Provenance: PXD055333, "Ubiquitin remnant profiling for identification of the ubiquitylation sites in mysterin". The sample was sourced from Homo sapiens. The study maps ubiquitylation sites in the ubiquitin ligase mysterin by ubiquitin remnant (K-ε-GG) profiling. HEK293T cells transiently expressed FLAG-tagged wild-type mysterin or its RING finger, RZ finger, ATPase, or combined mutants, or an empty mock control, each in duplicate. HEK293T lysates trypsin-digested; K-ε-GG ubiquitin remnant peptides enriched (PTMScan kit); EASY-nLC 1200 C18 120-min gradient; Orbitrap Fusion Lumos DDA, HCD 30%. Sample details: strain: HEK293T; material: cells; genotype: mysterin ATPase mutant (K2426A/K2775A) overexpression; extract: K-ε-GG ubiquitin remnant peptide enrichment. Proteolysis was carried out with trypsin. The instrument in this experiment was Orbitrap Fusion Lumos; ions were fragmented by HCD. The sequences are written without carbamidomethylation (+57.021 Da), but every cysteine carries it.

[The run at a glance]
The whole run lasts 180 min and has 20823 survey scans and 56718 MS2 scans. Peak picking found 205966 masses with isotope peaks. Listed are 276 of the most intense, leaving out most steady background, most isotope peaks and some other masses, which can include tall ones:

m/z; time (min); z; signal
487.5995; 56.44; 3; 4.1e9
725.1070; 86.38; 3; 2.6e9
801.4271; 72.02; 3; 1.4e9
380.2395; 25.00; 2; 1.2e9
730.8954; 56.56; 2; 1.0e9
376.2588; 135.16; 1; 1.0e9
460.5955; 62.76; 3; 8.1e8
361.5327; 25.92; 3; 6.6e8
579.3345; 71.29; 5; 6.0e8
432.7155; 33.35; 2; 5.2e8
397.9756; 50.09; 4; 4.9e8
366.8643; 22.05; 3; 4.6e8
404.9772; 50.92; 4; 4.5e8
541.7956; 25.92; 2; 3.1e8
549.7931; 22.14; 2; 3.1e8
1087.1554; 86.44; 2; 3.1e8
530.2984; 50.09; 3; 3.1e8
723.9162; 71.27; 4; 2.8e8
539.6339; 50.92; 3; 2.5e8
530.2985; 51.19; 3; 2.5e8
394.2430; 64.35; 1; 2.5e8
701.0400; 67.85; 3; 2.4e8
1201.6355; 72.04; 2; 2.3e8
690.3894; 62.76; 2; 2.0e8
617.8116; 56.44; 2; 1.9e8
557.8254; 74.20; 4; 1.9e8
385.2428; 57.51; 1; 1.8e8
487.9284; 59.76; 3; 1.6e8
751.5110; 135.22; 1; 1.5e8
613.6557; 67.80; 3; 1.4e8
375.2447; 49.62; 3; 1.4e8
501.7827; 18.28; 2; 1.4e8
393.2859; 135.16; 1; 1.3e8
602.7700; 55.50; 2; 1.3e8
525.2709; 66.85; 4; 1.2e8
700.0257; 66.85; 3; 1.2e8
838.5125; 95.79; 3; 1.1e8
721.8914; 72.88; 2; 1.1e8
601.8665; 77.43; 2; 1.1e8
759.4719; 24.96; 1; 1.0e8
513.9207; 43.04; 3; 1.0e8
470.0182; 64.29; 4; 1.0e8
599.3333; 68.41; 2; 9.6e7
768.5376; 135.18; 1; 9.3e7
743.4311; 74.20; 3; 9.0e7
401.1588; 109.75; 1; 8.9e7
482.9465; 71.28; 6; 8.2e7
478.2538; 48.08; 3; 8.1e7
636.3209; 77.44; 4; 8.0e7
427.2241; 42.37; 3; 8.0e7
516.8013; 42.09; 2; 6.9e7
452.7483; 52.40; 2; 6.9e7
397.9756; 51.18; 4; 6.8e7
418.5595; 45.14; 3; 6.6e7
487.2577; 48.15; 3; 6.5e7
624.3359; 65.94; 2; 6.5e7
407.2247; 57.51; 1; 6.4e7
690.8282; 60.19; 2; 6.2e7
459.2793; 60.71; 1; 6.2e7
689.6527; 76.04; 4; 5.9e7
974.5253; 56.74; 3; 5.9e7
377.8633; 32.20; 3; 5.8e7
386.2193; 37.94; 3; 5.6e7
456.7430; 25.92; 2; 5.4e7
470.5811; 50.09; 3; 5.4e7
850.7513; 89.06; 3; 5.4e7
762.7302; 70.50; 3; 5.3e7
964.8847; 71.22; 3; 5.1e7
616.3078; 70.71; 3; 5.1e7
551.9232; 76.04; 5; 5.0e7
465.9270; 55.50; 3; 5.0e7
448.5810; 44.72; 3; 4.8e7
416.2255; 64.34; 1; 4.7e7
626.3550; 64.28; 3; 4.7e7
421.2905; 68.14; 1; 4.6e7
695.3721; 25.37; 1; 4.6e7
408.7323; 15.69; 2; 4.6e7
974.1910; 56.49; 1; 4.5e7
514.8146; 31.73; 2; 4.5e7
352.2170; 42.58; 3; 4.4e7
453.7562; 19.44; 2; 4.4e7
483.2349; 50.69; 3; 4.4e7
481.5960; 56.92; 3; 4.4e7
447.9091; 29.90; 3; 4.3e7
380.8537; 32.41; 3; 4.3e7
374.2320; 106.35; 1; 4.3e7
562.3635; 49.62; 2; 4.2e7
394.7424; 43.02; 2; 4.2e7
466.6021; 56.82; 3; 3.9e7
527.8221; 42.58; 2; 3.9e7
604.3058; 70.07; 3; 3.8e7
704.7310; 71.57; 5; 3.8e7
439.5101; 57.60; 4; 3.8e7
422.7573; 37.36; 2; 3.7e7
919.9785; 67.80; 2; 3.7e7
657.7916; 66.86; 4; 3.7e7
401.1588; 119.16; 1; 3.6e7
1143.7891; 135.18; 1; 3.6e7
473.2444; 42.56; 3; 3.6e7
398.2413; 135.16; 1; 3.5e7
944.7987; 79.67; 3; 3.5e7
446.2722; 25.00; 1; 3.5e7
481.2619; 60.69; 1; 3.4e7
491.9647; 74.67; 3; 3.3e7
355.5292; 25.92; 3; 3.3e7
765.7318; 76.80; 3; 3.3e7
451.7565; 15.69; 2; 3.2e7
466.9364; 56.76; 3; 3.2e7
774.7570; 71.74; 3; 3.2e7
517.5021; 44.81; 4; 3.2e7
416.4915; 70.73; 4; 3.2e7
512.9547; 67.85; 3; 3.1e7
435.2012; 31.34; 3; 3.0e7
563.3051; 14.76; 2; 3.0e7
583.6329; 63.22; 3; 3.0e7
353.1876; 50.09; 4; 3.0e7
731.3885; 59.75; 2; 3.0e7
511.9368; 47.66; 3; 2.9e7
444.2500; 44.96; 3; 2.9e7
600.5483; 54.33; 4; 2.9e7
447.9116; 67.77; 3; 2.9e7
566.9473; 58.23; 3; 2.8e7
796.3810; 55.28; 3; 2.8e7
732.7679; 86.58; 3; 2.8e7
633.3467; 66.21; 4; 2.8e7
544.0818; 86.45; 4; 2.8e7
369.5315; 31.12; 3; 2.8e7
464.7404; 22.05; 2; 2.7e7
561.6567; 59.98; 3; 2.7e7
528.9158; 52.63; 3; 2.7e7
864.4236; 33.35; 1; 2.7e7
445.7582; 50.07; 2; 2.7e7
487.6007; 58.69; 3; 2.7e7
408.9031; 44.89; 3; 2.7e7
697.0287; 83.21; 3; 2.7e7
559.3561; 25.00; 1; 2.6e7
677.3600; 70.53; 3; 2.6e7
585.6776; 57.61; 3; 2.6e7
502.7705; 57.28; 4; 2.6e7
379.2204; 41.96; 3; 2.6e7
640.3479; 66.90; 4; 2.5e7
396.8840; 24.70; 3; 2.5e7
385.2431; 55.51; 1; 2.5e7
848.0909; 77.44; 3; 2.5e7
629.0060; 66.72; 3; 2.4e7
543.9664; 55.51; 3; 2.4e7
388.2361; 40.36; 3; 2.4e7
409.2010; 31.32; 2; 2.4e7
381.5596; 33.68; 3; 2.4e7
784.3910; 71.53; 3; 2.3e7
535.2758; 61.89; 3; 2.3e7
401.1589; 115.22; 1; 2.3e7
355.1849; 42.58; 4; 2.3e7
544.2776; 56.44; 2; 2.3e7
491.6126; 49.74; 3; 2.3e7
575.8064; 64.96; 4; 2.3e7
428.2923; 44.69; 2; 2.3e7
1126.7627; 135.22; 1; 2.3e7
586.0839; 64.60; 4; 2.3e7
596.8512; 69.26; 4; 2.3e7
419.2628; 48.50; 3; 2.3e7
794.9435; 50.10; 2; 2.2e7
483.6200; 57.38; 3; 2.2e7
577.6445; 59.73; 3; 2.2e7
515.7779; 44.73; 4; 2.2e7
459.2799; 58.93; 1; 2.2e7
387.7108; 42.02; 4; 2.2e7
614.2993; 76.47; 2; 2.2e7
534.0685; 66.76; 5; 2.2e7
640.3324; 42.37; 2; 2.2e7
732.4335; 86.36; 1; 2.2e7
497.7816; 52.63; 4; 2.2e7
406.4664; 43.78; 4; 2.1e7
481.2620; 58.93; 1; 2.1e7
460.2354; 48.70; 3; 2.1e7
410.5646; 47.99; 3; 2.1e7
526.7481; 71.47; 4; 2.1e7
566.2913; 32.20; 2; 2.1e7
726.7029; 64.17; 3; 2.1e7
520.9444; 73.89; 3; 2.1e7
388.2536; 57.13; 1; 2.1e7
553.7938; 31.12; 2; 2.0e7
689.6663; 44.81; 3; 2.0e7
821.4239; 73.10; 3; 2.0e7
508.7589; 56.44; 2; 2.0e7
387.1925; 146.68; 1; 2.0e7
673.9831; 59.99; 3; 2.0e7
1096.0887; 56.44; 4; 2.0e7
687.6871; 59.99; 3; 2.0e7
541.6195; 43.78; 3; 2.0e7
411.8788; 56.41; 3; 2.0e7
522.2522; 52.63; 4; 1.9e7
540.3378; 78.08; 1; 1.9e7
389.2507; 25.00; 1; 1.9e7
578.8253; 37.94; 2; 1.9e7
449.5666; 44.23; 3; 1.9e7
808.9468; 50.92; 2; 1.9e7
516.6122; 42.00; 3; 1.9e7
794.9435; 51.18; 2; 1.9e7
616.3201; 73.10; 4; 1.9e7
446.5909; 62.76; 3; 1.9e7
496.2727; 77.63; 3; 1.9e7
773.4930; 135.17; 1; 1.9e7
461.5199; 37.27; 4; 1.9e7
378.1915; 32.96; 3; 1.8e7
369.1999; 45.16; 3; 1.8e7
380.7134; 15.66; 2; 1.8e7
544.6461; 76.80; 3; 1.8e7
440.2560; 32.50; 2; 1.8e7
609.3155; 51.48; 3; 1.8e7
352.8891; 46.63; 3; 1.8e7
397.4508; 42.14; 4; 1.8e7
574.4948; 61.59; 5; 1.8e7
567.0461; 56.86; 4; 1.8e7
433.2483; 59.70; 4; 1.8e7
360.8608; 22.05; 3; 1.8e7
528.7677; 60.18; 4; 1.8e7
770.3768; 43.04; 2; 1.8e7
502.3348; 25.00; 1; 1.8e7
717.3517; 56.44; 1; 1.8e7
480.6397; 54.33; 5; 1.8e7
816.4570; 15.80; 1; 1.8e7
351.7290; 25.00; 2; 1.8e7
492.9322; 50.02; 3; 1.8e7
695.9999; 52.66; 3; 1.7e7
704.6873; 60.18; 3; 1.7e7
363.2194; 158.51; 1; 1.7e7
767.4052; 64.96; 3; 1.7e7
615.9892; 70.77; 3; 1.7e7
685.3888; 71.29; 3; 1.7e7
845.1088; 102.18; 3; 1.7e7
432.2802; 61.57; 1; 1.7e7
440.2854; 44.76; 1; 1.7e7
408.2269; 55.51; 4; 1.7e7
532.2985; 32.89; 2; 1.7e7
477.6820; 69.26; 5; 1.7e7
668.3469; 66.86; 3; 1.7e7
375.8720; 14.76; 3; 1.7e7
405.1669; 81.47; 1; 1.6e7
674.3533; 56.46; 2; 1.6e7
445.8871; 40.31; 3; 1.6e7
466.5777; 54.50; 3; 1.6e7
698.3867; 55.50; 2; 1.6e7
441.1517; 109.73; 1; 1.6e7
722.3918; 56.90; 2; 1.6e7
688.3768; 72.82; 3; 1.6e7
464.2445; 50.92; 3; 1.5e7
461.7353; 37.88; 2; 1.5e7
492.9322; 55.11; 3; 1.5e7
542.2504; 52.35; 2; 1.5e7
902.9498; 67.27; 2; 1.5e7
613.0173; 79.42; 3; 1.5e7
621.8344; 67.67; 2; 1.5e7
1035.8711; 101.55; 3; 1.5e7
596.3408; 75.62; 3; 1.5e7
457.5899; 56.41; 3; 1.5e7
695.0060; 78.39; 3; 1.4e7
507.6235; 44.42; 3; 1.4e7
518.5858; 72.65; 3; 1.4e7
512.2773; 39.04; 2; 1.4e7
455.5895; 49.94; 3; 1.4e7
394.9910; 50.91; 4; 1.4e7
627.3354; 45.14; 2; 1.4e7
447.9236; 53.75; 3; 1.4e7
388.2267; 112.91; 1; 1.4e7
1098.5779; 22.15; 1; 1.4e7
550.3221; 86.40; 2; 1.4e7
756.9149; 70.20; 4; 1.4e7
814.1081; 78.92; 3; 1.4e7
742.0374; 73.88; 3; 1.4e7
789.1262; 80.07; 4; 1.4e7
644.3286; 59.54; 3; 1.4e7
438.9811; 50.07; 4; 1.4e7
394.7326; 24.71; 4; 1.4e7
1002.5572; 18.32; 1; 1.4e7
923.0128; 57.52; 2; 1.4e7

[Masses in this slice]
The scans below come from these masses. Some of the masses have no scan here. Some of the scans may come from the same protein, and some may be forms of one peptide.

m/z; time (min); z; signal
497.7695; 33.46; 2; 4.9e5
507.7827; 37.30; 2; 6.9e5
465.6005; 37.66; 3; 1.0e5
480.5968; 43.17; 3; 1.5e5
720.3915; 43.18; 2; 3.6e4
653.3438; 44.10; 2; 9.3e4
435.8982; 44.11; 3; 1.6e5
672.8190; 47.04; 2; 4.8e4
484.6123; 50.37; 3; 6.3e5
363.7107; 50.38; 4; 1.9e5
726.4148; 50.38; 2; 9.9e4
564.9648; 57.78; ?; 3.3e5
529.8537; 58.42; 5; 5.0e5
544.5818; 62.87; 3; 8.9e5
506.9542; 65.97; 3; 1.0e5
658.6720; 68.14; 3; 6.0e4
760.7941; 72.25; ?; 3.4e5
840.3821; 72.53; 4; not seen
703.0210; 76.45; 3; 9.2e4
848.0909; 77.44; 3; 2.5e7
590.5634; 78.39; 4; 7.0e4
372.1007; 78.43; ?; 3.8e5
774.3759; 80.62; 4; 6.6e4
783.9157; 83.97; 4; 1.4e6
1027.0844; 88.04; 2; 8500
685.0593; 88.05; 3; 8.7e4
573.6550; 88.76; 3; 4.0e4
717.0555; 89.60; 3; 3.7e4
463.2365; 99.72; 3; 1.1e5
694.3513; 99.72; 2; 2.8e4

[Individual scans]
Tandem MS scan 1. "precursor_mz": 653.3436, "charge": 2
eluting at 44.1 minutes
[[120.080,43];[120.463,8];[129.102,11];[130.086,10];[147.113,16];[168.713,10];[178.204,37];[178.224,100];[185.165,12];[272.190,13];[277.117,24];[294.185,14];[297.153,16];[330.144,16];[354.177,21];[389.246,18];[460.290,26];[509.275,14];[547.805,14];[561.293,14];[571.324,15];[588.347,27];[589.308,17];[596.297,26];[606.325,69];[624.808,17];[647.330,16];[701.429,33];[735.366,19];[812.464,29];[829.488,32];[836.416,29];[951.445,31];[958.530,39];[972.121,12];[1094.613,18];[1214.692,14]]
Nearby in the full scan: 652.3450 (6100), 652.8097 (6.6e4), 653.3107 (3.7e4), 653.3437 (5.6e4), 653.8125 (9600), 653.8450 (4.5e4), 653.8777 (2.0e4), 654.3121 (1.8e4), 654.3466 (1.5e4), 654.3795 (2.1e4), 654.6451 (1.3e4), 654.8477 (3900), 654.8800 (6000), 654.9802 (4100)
Sequences that fit:
1. EAFEQLQAK(gg)K, 99%
From: Outer kinetochore KNL1 complex subunit ZWINT (ZWINT, O95229)
Peak labels:
147.11	y1
389.25	y2
460.29	y3
588.35	y4
701.43	y5
829.49	y6
958.53	y7
129.10	y1-H2O
130.09	y1-NH3
571.32	y4-NH3
812.46	y6-NH3
330.14	b3-H2O
120.08	imm F

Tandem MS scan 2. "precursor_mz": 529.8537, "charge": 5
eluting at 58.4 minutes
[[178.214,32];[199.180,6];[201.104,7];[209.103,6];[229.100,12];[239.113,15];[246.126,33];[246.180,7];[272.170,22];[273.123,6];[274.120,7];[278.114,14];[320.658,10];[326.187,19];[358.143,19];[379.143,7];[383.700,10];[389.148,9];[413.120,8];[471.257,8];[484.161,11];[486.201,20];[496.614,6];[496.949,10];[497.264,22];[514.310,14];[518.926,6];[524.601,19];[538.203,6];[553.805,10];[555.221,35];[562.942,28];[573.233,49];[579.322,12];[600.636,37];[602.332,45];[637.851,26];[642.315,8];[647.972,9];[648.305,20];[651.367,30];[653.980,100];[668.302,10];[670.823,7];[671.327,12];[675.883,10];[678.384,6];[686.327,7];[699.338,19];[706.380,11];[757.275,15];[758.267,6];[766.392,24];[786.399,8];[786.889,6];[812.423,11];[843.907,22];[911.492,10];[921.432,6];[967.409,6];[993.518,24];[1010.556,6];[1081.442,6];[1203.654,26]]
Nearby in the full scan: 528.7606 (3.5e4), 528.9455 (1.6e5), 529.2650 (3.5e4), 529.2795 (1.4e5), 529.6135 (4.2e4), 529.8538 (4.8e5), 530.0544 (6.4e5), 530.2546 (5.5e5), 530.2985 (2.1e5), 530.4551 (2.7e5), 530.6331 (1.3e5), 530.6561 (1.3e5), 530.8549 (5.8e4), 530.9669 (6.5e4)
Sequences that fit: none found

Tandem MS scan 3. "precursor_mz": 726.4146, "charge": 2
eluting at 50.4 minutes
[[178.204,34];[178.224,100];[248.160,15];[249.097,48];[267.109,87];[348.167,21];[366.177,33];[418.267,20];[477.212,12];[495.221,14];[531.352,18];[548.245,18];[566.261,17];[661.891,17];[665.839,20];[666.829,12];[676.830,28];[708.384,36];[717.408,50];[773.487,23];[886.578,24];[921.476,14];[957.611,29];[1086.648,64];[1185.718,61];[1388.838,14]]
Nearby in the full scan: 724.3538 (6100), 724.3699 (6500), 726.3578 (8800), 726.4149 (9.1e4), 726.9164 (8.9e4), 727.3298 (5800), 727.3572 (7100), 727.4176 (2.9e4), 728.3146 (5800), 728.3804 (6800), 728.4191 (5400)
Sequences that fit:
1. EHVEAIK(gg)IGLTK, 99%
From: Outer kinetochore KNL1 complex subunit ZWINT (ZWINT, O95229)
Peak labels:
248.16	y2
418.27	y4
531.35	y5
773.49	y6
886.58	y7
957.61	y8
1086.65	y9
1185.72	y10
661.89	y11²⁺
267.11	b2
366.18	b3
495.22	b4
566.26	b5
921.48	b7
249.10	b2-H2O
348.17	b3-H2O
477.21	b4-H2O
548.25	b5-H2O
717.41	prec-H2O²⁺

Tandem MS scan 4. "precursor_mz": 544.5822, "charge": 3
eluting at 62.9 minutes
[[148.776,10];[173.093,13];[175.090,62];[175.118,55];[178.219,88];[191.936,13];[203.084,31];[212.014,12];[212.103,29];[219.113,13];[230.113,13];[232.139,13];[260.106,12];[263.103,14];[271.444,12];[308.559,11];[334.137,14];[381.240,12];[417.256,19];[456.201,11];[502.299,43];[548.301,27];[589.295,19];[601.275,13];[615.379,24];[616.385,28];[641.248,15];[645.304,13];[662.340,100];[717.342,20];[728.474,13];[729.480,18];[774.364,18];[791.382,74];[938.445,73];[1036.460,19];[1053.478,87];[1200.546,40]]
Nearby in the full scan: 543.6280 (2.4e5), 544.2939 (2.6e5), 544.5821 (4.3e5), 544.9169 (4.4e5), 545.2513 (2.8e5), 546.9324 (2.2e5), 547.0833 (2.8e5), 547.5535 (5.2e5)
Sequences that fit:
1. MAGTAFDFENMK(gg)R, 99%
From: Rab GDP dissociation inhibitor alpha (GDI1, P31150)
Peak labels:
175.12	y1
417.26	y2
548.30	y3
662.34	y4
791.38	y5
938.45	y6
1053.48	y7
1200.55	y8
203.08	b2
260.11	b3
1036.46	y7-NH3
175.09	a2
173.09	TA internal
212.10	AGT-H2O internal
219.11	AF internal
230.11	AGT internal
263.10	FD internal
334.14	AFD internal

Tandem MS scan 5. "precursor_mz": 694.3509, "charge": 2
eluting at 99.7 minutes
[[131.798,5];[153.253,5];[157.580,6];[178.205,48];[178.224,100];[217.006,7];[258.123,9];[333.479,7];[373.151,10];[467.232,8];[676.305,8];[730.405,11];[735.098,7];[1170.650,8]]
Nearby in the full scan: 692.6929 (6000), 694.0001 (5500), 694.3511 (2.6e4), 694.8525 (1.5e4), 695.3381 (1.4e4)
Sequences that fit:
1. AWDWVHWFLK, 90%
From: Membrane-bound acylglycerophosphatidylinositol O-acyltransferase MBOAT7 (MBOAT7, Q96N66)
Peak labels:
730.41	y5
258.12	b2
373.15	b3

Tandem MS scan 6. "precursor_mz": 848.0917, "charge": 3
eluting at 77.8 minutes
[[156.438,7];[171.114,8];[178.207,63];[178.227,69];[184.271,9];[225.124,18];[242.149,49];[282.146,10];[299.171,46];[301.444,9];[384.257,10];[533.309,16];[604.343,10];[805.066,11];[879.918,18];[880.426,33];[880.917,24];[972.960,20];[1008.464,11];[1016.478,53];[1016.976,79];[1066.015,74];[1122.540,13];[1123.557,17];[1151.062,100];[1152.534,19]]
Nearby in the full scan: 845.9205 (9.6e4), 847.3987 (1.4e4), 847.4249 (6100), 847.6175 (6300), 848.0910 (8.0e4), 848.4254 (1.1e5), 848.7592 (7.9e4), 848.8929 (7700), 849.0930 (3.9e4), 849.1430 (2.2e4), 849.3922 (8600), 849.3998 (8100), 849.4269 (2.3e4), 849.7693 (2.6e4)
Sequences that fit:
1. QLGCPFSFAMFRFGQAVTRHGK, 55%
From: Scavenger receptor cysteine-rich type 1 protein M160 (CD163L1, Q9NR16), if the peptide is right
Peak labels:
1122.54	y19²⁺
1151.06	y20²⁺
242.15	b2
299.17	b3
1008.46	b9
972.96	b17²⁺
225.12	b2-NH3
282.15	b3-NH3

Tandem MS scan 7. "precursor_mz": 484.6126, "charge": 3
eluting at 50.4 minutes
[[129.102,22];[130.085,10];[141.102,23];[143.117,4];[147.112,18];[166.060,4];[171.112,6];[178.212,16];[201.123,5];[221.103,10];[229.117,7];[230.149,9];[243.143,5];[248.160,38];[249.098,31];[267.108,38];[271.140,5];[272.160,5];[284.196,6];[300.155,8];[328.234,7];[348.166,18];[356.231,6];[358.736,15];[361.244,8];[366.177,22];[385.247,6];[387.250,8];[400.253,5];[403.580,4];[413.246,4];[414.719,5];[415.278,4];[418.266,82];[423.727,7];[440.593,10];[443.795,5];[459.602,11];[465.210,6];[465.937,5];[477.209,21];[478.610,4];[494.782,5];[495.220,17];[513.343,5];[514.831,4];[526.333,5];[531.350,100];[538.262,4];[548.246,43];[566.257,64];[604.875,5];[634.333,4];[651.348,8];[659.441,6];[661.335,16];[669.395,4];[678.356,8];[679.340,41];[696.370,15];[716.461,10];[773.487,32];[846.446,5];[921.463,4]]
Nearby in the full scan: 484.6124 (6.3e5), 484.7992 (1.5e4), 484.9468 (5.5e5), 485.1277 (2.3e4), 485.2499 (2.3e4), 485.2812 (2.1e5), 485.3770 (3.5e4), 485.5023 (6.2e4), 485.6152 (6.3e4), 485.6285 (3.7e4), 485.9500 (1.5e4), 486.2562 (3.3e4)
Same neutral mass as scan 3, in a different charge state and at about the same time. Shared peaks include that scan's b2, b3, b4, b5, y2, y4, y5 and y6.
Sequences that fit:
1. EHVEAIK(gg)IGLTK, 99%
From: Outer kinetochore KNL1 complex subunit ZWINT (ZWINT, O95229)
Peak labels:
147.11	y1
248.16	y2
361.24	y3
418.27	y4
531.35	y5
773.49	y6
387.25	y6²⁺
267.11	b2
366.18	b3
495.22	b4
566.26	b5
679.34	b6
129.10	y1-H2O
130.09	y1-NH3
230.15	y2-H2O
400.25	y4-H2O
201.12	y4-NH3²⁺
513.34	y5-H2O
249.10	b2-H2O
348.17	b3-H2O
477.21	b4-H2O
548.25	b5-H2O
661.34	b6-H2O
538.26	a5
651.35	a6
478.61	prec-H2O³⁺
143.12	IG-CO internal
171.11	IG internal
229.12	VE internal
272.16	GLT internal
284.20	IGL internal
300.16	VEA internal
328.23	IK(gg)-CO internal
356.23	IK(gg) internal
385.25	IGLT internal
526.33	IK(gg)IG internal

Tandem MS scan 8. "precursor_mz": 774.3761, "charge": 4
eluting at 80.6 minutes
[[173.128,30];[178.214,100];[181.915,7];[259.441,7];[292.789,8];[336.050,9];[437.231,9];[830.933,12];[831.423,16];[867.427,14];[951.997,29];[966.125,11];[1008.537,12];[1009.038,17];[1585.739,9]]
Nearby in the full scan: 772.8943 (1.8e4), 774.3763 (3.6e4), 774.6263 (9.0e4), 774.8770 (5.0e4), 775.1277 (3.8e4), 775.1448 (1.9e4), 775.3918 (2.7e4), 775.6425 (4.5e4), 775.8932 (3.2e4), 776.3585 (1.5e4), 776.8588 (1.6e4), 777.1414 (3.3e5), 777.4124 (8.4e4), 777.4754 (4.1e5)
Sequences that fit:
1. SLM(ox)DSDDDALLK(gg)SQHINTLGQFWTTK, 60%
From: Short-chain dehydrogenase/reductase 3 (DHRS3, O75911), if the peptide is right
Peak labels:
867.43	y7
830.93	y14²⁺
952.00	y15²⁺
1008.54	y16²⁺
1585.74	b14-CH4SO
173.13	a2
1009.04	y16²⁺ 13C

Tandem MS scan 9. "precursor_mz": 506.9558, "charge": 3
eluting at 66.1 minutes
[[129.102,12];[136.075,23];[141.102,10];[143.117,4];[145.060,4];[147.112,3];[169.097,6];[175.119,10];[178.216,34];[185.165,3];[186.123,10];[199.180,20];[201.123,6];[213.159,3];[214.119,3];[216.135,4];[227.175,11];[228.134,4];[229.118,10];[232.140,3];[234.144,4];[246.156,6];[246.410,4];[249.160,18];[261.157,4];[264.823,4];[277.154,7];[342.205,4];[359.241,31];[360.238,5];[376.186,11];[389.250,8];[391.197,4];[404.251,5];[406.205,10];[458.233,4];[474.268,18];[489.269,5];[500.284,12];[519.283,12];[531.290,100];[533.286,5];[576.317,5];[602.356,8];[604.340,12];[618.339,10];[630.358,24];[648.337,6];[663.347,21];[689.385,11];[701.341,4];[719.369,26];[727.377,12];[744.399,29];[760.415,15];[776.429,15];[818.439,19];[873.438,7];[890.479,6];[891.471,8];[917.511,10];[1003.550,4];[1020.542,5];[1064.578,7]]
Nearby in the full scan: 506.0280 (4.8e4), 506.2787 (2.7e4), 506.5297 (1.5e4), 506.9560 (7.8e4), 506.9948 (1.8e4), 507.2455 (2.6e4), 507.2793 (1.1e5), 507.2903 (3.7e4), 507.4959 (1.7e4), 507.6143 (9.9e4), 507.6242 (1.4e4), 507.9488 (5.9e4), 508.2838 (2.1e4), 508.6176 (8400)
Sequences that fit:
1. ILVEFVVDSQK(gg)K, 95%
From: Outer kinetochore KNL1 complex subunit ZWINT (ZWINT, O95229)
Peak labels:
147.11	y1
389.25	y2
604.34	y4
719.37	y5
818.44	y6
917.51	y7
1064.58	y8
227.18	b2
602.36	b5
129.10	y1-H2O
500.28	y3-NH3
199.18	a2

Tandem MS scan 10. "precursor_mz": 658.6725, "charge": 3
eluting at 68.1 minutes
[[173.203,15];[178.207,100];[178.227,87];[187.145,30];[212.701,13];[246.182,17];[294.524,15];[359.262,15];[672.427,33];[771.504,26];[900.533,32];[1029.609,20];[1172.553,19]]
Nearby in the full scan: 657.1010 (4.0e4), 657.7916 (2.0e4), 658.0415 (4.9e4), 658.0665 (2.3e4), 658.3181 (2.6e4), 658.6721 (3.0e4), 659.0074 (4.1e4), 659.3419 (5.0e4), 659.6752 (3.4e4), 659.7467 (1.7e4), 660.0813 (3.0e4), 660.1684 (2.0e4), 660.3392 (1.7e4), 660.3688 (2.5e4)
Sequences that fit:
1. ESSK(gg)VDANEEVEALIVK, 90%
From: Multidrug resistance-associated protein 1 (ABCC1, P33527)
Peak labels:
246.18	y2
359.26	y3
672.43	y6
771.50	y7
900.53	y8

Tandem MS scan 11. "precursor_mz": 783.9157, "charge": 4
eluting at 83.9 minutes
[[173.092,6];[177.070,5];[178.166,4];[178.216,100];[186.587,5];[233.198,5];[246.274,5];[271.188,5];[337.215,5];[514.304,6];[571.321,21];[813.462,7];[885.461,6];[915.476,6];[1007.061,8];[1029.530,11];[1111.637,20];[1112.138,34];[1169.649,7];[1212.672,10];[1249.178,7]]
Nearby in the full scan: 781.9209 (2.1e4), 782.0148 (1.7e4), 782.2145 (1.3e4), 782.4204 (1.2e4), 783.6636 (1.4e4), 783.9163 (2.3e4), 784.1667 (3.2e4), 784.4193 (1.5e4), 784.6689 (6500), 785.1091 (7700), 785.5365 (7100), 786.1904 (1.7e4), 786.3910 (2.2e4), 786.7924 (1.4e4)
Sequences that fit: no confident match

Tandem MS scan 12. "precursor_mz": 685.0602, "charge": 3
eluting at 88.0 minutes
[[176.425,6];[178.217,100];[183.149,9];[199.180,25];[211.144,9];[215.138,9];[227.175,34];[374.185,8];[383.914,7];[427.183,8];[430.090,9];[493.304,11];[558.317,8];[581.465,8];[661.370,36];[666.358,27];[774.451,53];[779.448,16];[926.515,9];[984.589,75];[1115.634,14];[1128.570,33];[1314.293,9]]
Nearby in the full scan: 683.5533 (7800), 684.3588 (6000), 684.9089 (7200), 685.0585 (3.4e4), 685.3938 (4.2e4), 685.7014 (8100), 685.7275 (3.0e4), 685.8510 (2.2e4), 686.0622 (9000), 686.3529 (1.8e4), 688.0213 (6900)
Sequences that fit:
1. LLLNNGAK(gg)MPILGLGTWK, 90%
From: Aldo-keto reductase family 1 member B1 (AKR1B1, P15121)
Peak labels:
661.37	y6
774.45	y7
984.59	y9
1115.63	y10
558.32	y10²⁺
227.18	b2
199.18	a2
183.15	PI-CO internal
211.14	PI internal
374.19	K(gg)M internal

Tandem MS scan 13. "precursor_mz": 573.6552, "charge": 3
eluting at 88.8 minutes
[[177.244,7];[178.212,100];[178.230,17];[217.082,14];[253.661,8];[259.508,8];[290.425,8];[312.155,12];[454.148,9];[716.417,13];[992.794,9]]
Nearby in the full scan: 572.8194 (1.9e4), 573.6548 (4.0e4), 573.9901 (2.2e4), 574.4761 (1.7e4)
Sequences that fit:
1. TDAPLMQFK(gg)SILLK, 45%
2. TDAPLMQFKSILLK(gg), 15%
Too few site-determining ions to place the modification firmly.
From: tRNA (guanine(27)-N(2))-dimethyltransferase (TRMT1L, Q7Z2T5), if the peptide is right
Peak labels, assuming the first:
716.42	y11²⁺
217.08	b2

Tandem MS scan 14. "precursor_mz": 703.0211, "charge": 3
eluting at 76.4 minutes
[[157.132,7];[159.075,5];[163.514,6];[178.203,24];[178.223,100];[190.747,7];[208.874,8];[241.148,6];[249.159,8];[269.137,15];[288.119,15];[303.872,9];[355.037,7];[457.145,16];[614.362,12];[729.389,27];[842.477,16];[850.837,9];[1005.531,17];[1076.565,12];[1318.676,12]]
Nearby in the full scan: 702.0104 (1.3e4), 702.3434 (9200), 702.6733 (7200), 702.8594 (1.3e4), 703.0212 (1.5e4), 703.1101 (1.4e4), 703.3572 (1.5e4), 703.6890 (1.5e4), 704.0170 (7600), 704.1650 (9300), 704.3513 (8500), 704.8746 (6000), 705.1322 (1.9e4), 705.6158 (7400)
Sequences that fit:
1. SAELQEK(gg)MAYLDQTLPR, 90%
From: Isoform 2 of ATP-dependent DNA helicase DDX11 (DDX11, Q96FC9-2) (or a close relative)
Peak labels:
614.36	y5
729.39	y6
842.48	y7
1005.53	y8
1076.57	y9
159.08	b2
288.12	b3

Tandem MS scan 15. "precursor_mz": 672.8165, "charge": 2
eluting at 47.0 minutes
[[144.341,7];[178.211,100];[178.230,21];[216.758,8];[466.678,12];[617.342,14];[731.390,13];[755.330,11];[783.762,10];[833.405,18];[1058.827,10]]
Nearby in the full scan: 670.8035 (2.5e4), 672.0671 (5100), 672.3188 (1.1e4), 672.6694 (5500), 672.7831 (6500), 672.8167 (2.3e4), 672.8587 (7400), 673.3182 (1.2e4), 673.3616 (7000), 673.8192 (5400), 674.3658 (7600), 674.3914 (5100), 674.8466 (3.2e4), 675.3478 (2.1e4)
Sequences that fit:
1. TDSYFNPK(gg)MK, 50%
2. TDSYFNPKMK(gg), 10%
Too few site-determining ions to place the modification firmly.
From: tRNA (guanine(27)-N(2))-dimethyltransferase (TRMT1L, Q7Z2T5), if the peptide is right
Peak labels, assuming the first:
617.34	y4
731.39	y5

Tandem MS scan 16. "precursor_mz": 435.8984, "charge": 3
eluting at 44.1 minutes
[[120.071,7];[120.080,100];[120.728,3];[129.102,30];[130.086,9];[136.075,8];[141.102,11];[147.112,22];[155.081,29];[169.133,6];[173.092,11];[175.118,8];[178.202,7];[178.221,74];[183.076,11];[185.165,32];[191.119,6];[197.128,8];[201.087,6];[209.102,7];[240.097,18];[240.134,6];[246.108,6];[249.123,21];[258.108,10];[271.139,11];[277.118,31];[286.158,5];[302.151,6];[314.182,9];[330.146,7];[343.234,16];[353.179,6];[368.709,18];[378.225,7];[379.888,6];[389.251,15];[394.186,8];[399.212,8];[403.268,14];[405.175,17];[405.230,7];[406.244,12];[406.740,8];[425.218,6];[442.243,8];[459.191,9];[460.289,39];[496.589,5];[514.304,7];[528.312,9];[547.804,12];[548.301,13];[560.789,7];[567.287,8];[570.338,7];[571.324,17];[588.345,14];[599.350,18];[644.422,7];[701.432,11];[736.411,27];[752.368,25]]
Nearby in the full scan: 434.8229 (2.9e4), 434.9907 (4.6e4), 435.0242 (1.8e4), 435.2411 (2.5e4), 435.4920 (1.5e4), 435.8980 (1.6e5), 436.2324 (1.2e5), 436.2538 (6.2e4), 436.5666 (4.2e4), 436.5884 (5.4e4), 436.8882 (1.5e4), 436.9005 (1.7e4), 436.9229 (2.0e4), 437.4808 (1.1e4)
The same neutral mass as scan 1, in a different charge state and at about the same time. Shared peaks include that scan's y1, y2, y3, y4 and y5.
Sequences that fit:
1. EAFEQLQAK(gg)K, 99%
From: Outer kinetochore KNL1 complex subunit ZWINT (ZWINT, O95229)
Peak labels:
147.11	y1
389.25	y2
460.29	y3
588.35	y4
701.43	y5
201.09	b2
129.10	y1-H2O
130.09	y1-NH3
570.34	y4-H2O
571.32	y4-NH3
406.74	y6-NH3²⁺
183.08	b2-H2O
330.15	b3-H2O
459.19	b4-H2O
173.09	a2
405.18	FEQ internal
442.24	QAK(gg) internal
120.08	imm F

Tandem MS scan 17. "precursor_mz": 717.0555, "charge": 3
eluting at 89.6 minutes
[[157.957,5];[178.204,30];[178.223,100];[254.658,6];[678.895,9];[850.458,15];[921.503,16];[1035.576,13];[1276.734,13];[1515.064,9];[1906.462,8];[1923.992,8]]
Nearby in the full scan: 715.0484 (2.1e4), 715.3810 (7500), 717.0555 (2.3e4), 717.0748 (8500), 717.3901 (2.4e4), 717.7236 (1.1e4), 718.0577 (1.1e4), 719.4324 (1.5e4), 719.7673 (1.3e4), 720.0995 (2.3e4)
Sequences that fit:
1. STTLDAGNIK(gg)LAFNSLLEK, 60%
From: Pre-mRNA-processing factor 40 homolog A (PRPF40A, O75400), if the peptide is right
Peak labels:
850.46	y7
921.50	y8
1276.73	y10

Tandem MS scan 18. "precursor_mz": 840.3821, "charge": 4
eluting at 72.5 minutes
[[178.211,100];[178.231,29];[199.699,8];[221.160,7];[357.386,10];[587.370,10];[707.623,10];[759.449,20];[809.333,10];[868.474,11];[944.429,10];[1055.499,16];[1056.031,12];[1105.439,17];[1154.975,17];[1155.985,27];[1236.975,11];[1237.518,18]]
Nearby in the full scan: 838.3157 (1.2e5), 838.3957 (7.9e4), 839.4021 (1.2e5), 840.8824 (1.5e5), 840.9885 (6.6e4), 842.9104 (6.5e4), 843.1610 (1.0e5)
Sequences that fit:
1. (pyro)-QMGTECHYFICDVGNREEVYQTAK(gg)AVR, 60%
From: Short-chain dehydrogenase/reductase 3 (DHRS3, O75911), if the peptide is right
Peak labels:
587.37	y4
759.45	y6
1105.44	b18²⁺
1154.98	b19²⁺

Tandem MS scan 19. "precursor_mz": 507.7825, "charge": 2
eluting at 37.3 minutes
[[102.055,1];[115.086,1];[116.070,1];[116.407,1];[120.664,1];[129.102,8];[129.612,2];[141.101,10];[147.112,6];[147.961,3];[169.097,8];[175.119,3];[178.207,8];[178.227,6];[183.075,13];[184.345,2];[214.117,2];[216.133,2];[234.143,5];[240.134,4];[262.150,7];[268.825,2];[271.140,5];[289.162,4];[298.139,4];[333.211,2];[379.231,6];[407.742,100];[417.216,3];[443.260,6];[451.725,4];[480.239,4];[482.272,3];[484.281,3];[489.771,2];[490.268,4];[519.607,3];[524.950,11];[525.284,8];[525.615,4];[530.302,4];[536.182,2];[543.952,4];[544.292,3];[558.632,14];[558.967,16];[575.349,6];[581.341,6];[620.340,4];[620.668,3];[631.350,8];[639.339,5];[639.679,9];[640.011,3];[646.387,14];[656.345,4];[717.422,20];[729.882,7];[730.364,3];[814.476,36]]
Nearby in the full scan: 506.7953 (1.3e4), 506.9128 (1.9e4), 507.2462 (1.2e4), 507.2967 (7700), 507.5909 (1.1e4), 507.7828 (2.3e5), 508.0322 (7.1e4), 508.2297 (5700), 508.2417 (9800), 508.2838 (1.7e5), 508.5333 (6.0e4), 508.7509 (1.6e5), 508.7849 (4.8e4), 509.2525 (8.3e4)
Sequences that fit:
1. (ac)-SAPAAK(gg)VSK, 99%
From: Isoform 2 of Protein SET (SET, Q01105-2)
Peak labels:
147.11	y1
234.14	y2
333.21	y3
575.35	y4
646.39	y5
717.42	y6
814.48	y7
407.74	y7²⁺
443.26	y8²⁺
298.14	b3
129.10	y1-H2O
216.13	y2-H2O
183.08	b2-H2O
102.06	a1
141.10	AP-CO internal
169.10	AP internal
240.13	APA internal
482.27	PAAK(gg) internal
581.34	PAAK(gg)V internal

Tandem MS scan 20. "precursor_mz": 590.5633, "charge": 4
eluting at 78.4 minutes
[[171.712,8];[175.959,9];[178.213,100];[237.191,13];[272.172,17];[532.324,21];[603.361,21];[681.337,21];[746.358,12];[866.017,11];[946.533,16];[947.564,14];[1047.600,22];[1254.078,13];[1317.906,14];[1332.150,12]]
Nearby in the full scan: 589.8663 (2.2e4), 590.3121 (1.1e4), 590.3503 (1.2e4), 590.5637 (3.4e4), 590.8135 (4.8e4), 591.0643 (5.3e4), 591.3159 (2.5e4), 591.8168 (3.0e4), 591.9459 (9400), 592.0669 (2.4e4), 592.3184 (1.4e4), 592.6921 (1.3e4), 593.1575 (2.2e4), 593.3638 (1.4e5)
Sequences that fit:
1. SQHINTLGQFWTTK(gg)AFLPR, 90%
From: Short-chain dehydrogenase/reductase 3 (DHRS3, O75911)
Peak labels:
272.17	y2
532.32	y4
603.36	y5
946.53	y7
1047.60	y8
681.34	b6

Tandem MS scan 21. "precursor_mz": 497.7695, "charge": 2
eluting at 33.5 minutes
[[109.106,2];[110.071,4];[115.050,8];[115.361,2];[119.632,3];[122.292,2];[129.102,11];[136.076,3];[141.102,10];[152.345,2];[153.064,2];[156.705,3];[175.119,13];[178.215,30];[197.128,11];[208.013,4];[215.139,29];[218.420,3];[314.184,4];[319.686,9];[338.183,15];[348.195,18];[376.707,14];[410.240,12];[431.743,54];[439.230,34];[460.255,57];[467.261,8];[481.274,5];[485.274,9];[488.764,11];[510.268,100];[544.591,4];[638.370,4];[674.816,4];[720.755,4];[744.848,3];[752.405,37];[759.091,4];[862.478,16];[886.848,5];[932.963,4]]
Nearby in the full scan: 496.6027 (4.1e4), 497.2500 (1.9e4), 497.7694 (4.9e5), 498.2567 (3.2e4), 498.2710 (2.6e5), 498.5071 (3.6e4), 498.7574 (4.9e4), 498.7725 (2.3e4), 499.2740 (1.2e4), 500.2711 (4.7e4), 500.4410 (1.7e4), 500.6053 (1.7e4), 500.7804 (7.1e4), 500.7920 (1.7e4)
Sequences that fit:
1. ELK(gg)ATYR, 99%
From: Outer kinetochore KNL1 complex subunit ZWINT (ZWINT, O95229)
Peak labels:
175.12	y1
338.18	y2
439.23	y3
510.27	y4
752.41	y5
376.71	y5²⁺
485.27	b3
467.26	b3-H2O
215.14	a2
488.76	prec-H2O²⁺
314.18	K(gg)A internal
136.08	imm Y

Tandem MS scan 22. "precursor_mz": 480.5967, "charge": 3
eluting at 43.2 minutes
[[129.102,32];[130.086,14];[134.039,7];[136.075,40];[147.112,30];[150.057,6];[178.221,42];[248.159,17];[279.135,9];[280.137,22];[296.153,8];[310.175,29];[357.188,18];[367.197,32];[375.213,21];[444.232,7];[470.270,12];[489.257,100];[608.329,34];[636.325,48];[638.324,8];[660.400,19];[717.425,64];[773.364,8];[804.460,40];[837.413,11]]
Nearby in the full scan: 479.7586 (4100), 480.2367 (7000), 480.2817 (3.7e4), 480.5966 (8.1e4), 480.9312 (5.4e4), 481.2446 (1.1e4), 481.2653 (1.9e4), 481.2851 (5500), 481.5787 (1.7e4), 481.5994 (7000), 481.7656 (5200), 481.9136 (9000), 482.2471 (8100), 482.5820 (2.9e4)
Sequences that fit:
1. RFANFSGGK(gg)ITK, 99%
From: Ubiquitin carboxyl-terminal hydrolase 36 (USP36, Q9P275)
Peak labels:
147.11	y1
248.16	y2
660.40	y5
717.43	y6
804.46	y7
375.21	b3
489.26	b4
636.33	b5
837.41	b8
129.10	y1-H2O
130.09	y1-NH3
638.32	b11-H2O²⁺
608.33	a5
357.19	GGK(gg) internal
470.27	GGK(gg)I internal

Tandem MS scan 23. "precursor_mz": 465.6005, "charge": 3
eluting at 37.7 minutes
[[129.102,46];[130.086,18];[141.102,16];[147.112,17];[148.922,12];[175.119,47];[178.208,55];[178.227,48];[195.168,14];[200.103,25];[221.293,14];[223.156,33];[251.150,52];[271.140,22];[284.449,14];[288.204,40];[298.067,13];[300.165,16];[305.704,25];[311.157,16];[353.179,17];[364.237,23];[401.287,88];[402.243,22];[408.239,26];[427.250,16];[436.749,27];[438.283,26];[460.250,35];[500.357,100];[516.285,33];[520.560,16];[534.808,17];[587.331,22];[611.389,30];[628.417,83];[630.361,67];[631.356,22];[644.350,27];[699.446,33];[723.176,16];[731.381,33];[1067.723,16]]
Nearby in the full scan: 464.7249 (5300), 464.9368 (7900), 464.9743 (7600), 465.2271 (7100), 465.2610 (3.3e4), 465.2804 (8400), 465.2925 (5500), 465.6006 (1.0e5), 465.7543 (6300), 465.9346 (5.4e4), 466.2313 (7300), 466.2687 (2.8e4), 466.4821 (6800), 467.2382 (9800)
Sequences that fit:
1. HNK(gg)TTAQVLIR, 99%
From: Aldo-keto reductase family 1 member B1 (AKR1B1, P15121)
Peak labels:
175.12	y1
288.20	y2
401.29	y3
500.36	y4
628.42	y5
699.45	y6
611.39	y5-NH3

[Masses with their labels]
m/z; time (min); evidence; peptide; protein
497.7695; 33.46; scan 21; ELK(gg)ATYR; ZWINT
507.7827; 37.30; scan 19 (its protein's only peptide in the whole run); (ac)-SAPAAK(gg)VSK; SET (rests on one peptide)
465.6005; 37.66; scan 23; HNK(gg)TTAQVLIR; AKR1B1
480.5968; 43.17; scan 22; RFANFSGGK(gg)ITK; USP36
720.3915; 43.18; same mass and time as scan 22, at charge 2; RFANFSGGK(gg)ITK; USP36
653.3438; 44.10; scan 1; EAFEQLQAK(gg)K; ZWINT
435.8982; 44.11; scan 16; EAFEQLQAK(gg)K; ZWINT
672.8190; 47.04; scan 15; TDSYFNPK(gg)MK (uncertain); TRMT1L, if the peptide is right
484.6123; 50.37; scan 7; EHVEAIK(gg)IGLTK; ZWINT
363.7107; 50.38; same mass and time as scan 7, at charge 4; EHVEAIK(gg)IGLTK; ZWINT
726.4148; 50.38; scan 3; EHVEAIK(gg)IGLTK; ZWINT
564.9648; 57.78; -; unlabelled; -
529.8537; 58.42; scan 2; unlabelled; -
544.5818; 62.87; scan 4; MAGTAFDFENMK(gg)R; GDI1
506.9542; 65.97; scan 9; ILVEFVVDSQK(gg)K; ZWINT
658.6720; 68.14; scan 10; ESSK(gg)VDANEEVEALIVK; ABCC1
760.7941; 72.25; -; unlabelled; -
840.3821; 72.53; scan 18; (pyro)-QMGTECHYFICDVGNREEVYQTAK(gg)AVR (uncertain); DHRS3, if the peptide is right
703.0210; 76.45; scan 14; SAELQEK(gg)MAYLDQTLPR; DDX11 (or a close relative)
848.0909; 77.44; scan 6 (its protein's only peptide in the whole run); QLGCPFSFAMFRFGQAVTRHGK (uncertain); CD163L1, if the peptide is right (rests on one peptide)
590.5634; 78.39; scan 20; SQHINTLGQFWTTK(gg)AFLPR; DHRS3
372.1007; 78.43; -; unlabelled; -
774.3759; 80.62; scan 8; SLM(ox)DSDDDALLK(gg)SQHINTLGQFWTTK (uncertain); DHRS3, if the peptide is right
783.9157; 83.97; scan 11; unlabelled; -
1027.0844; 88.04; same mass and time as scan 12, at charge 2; LLLNNGAK(gg)MPILGLGTWK; AKR1B1
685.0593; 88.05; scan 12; LLLNNGAK(gg)MPILGLGTWK; AKR1B1
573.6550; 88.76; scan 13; TDAPLMQFK(gg)SILLK (only a guess); TRMT1L, if the peptide is right
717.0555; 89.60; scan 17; STTLDAGNIK(gg)LAFNSLLEK (uncertain); PRPF40A, if the peptide is right
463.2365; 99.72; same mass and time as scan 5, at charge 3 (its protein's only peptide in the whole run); AWDWVHWFLK; MBOAT7 (rests on one peptide)
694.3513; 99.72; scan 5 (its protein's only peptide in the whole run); AWDWVHWFLK; MBOAT7 (rests on one peptide)

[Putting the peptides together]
- Scans 1, 3, 7, 9, 16 and 21: 4 peptides of Outer kinetochore KNL1 complex subunit ZWINT (ZWINT, O95229). These scans cover residues 38-49, 98-116 and 133-142 of its 277 residues.
- Scans 12 and 23: 2 peptides of Aldo-keto reductase family 1 member B1 (AKR1B1, P15121). These scans cover residues 5-22 and 241-251 of its 316 residues.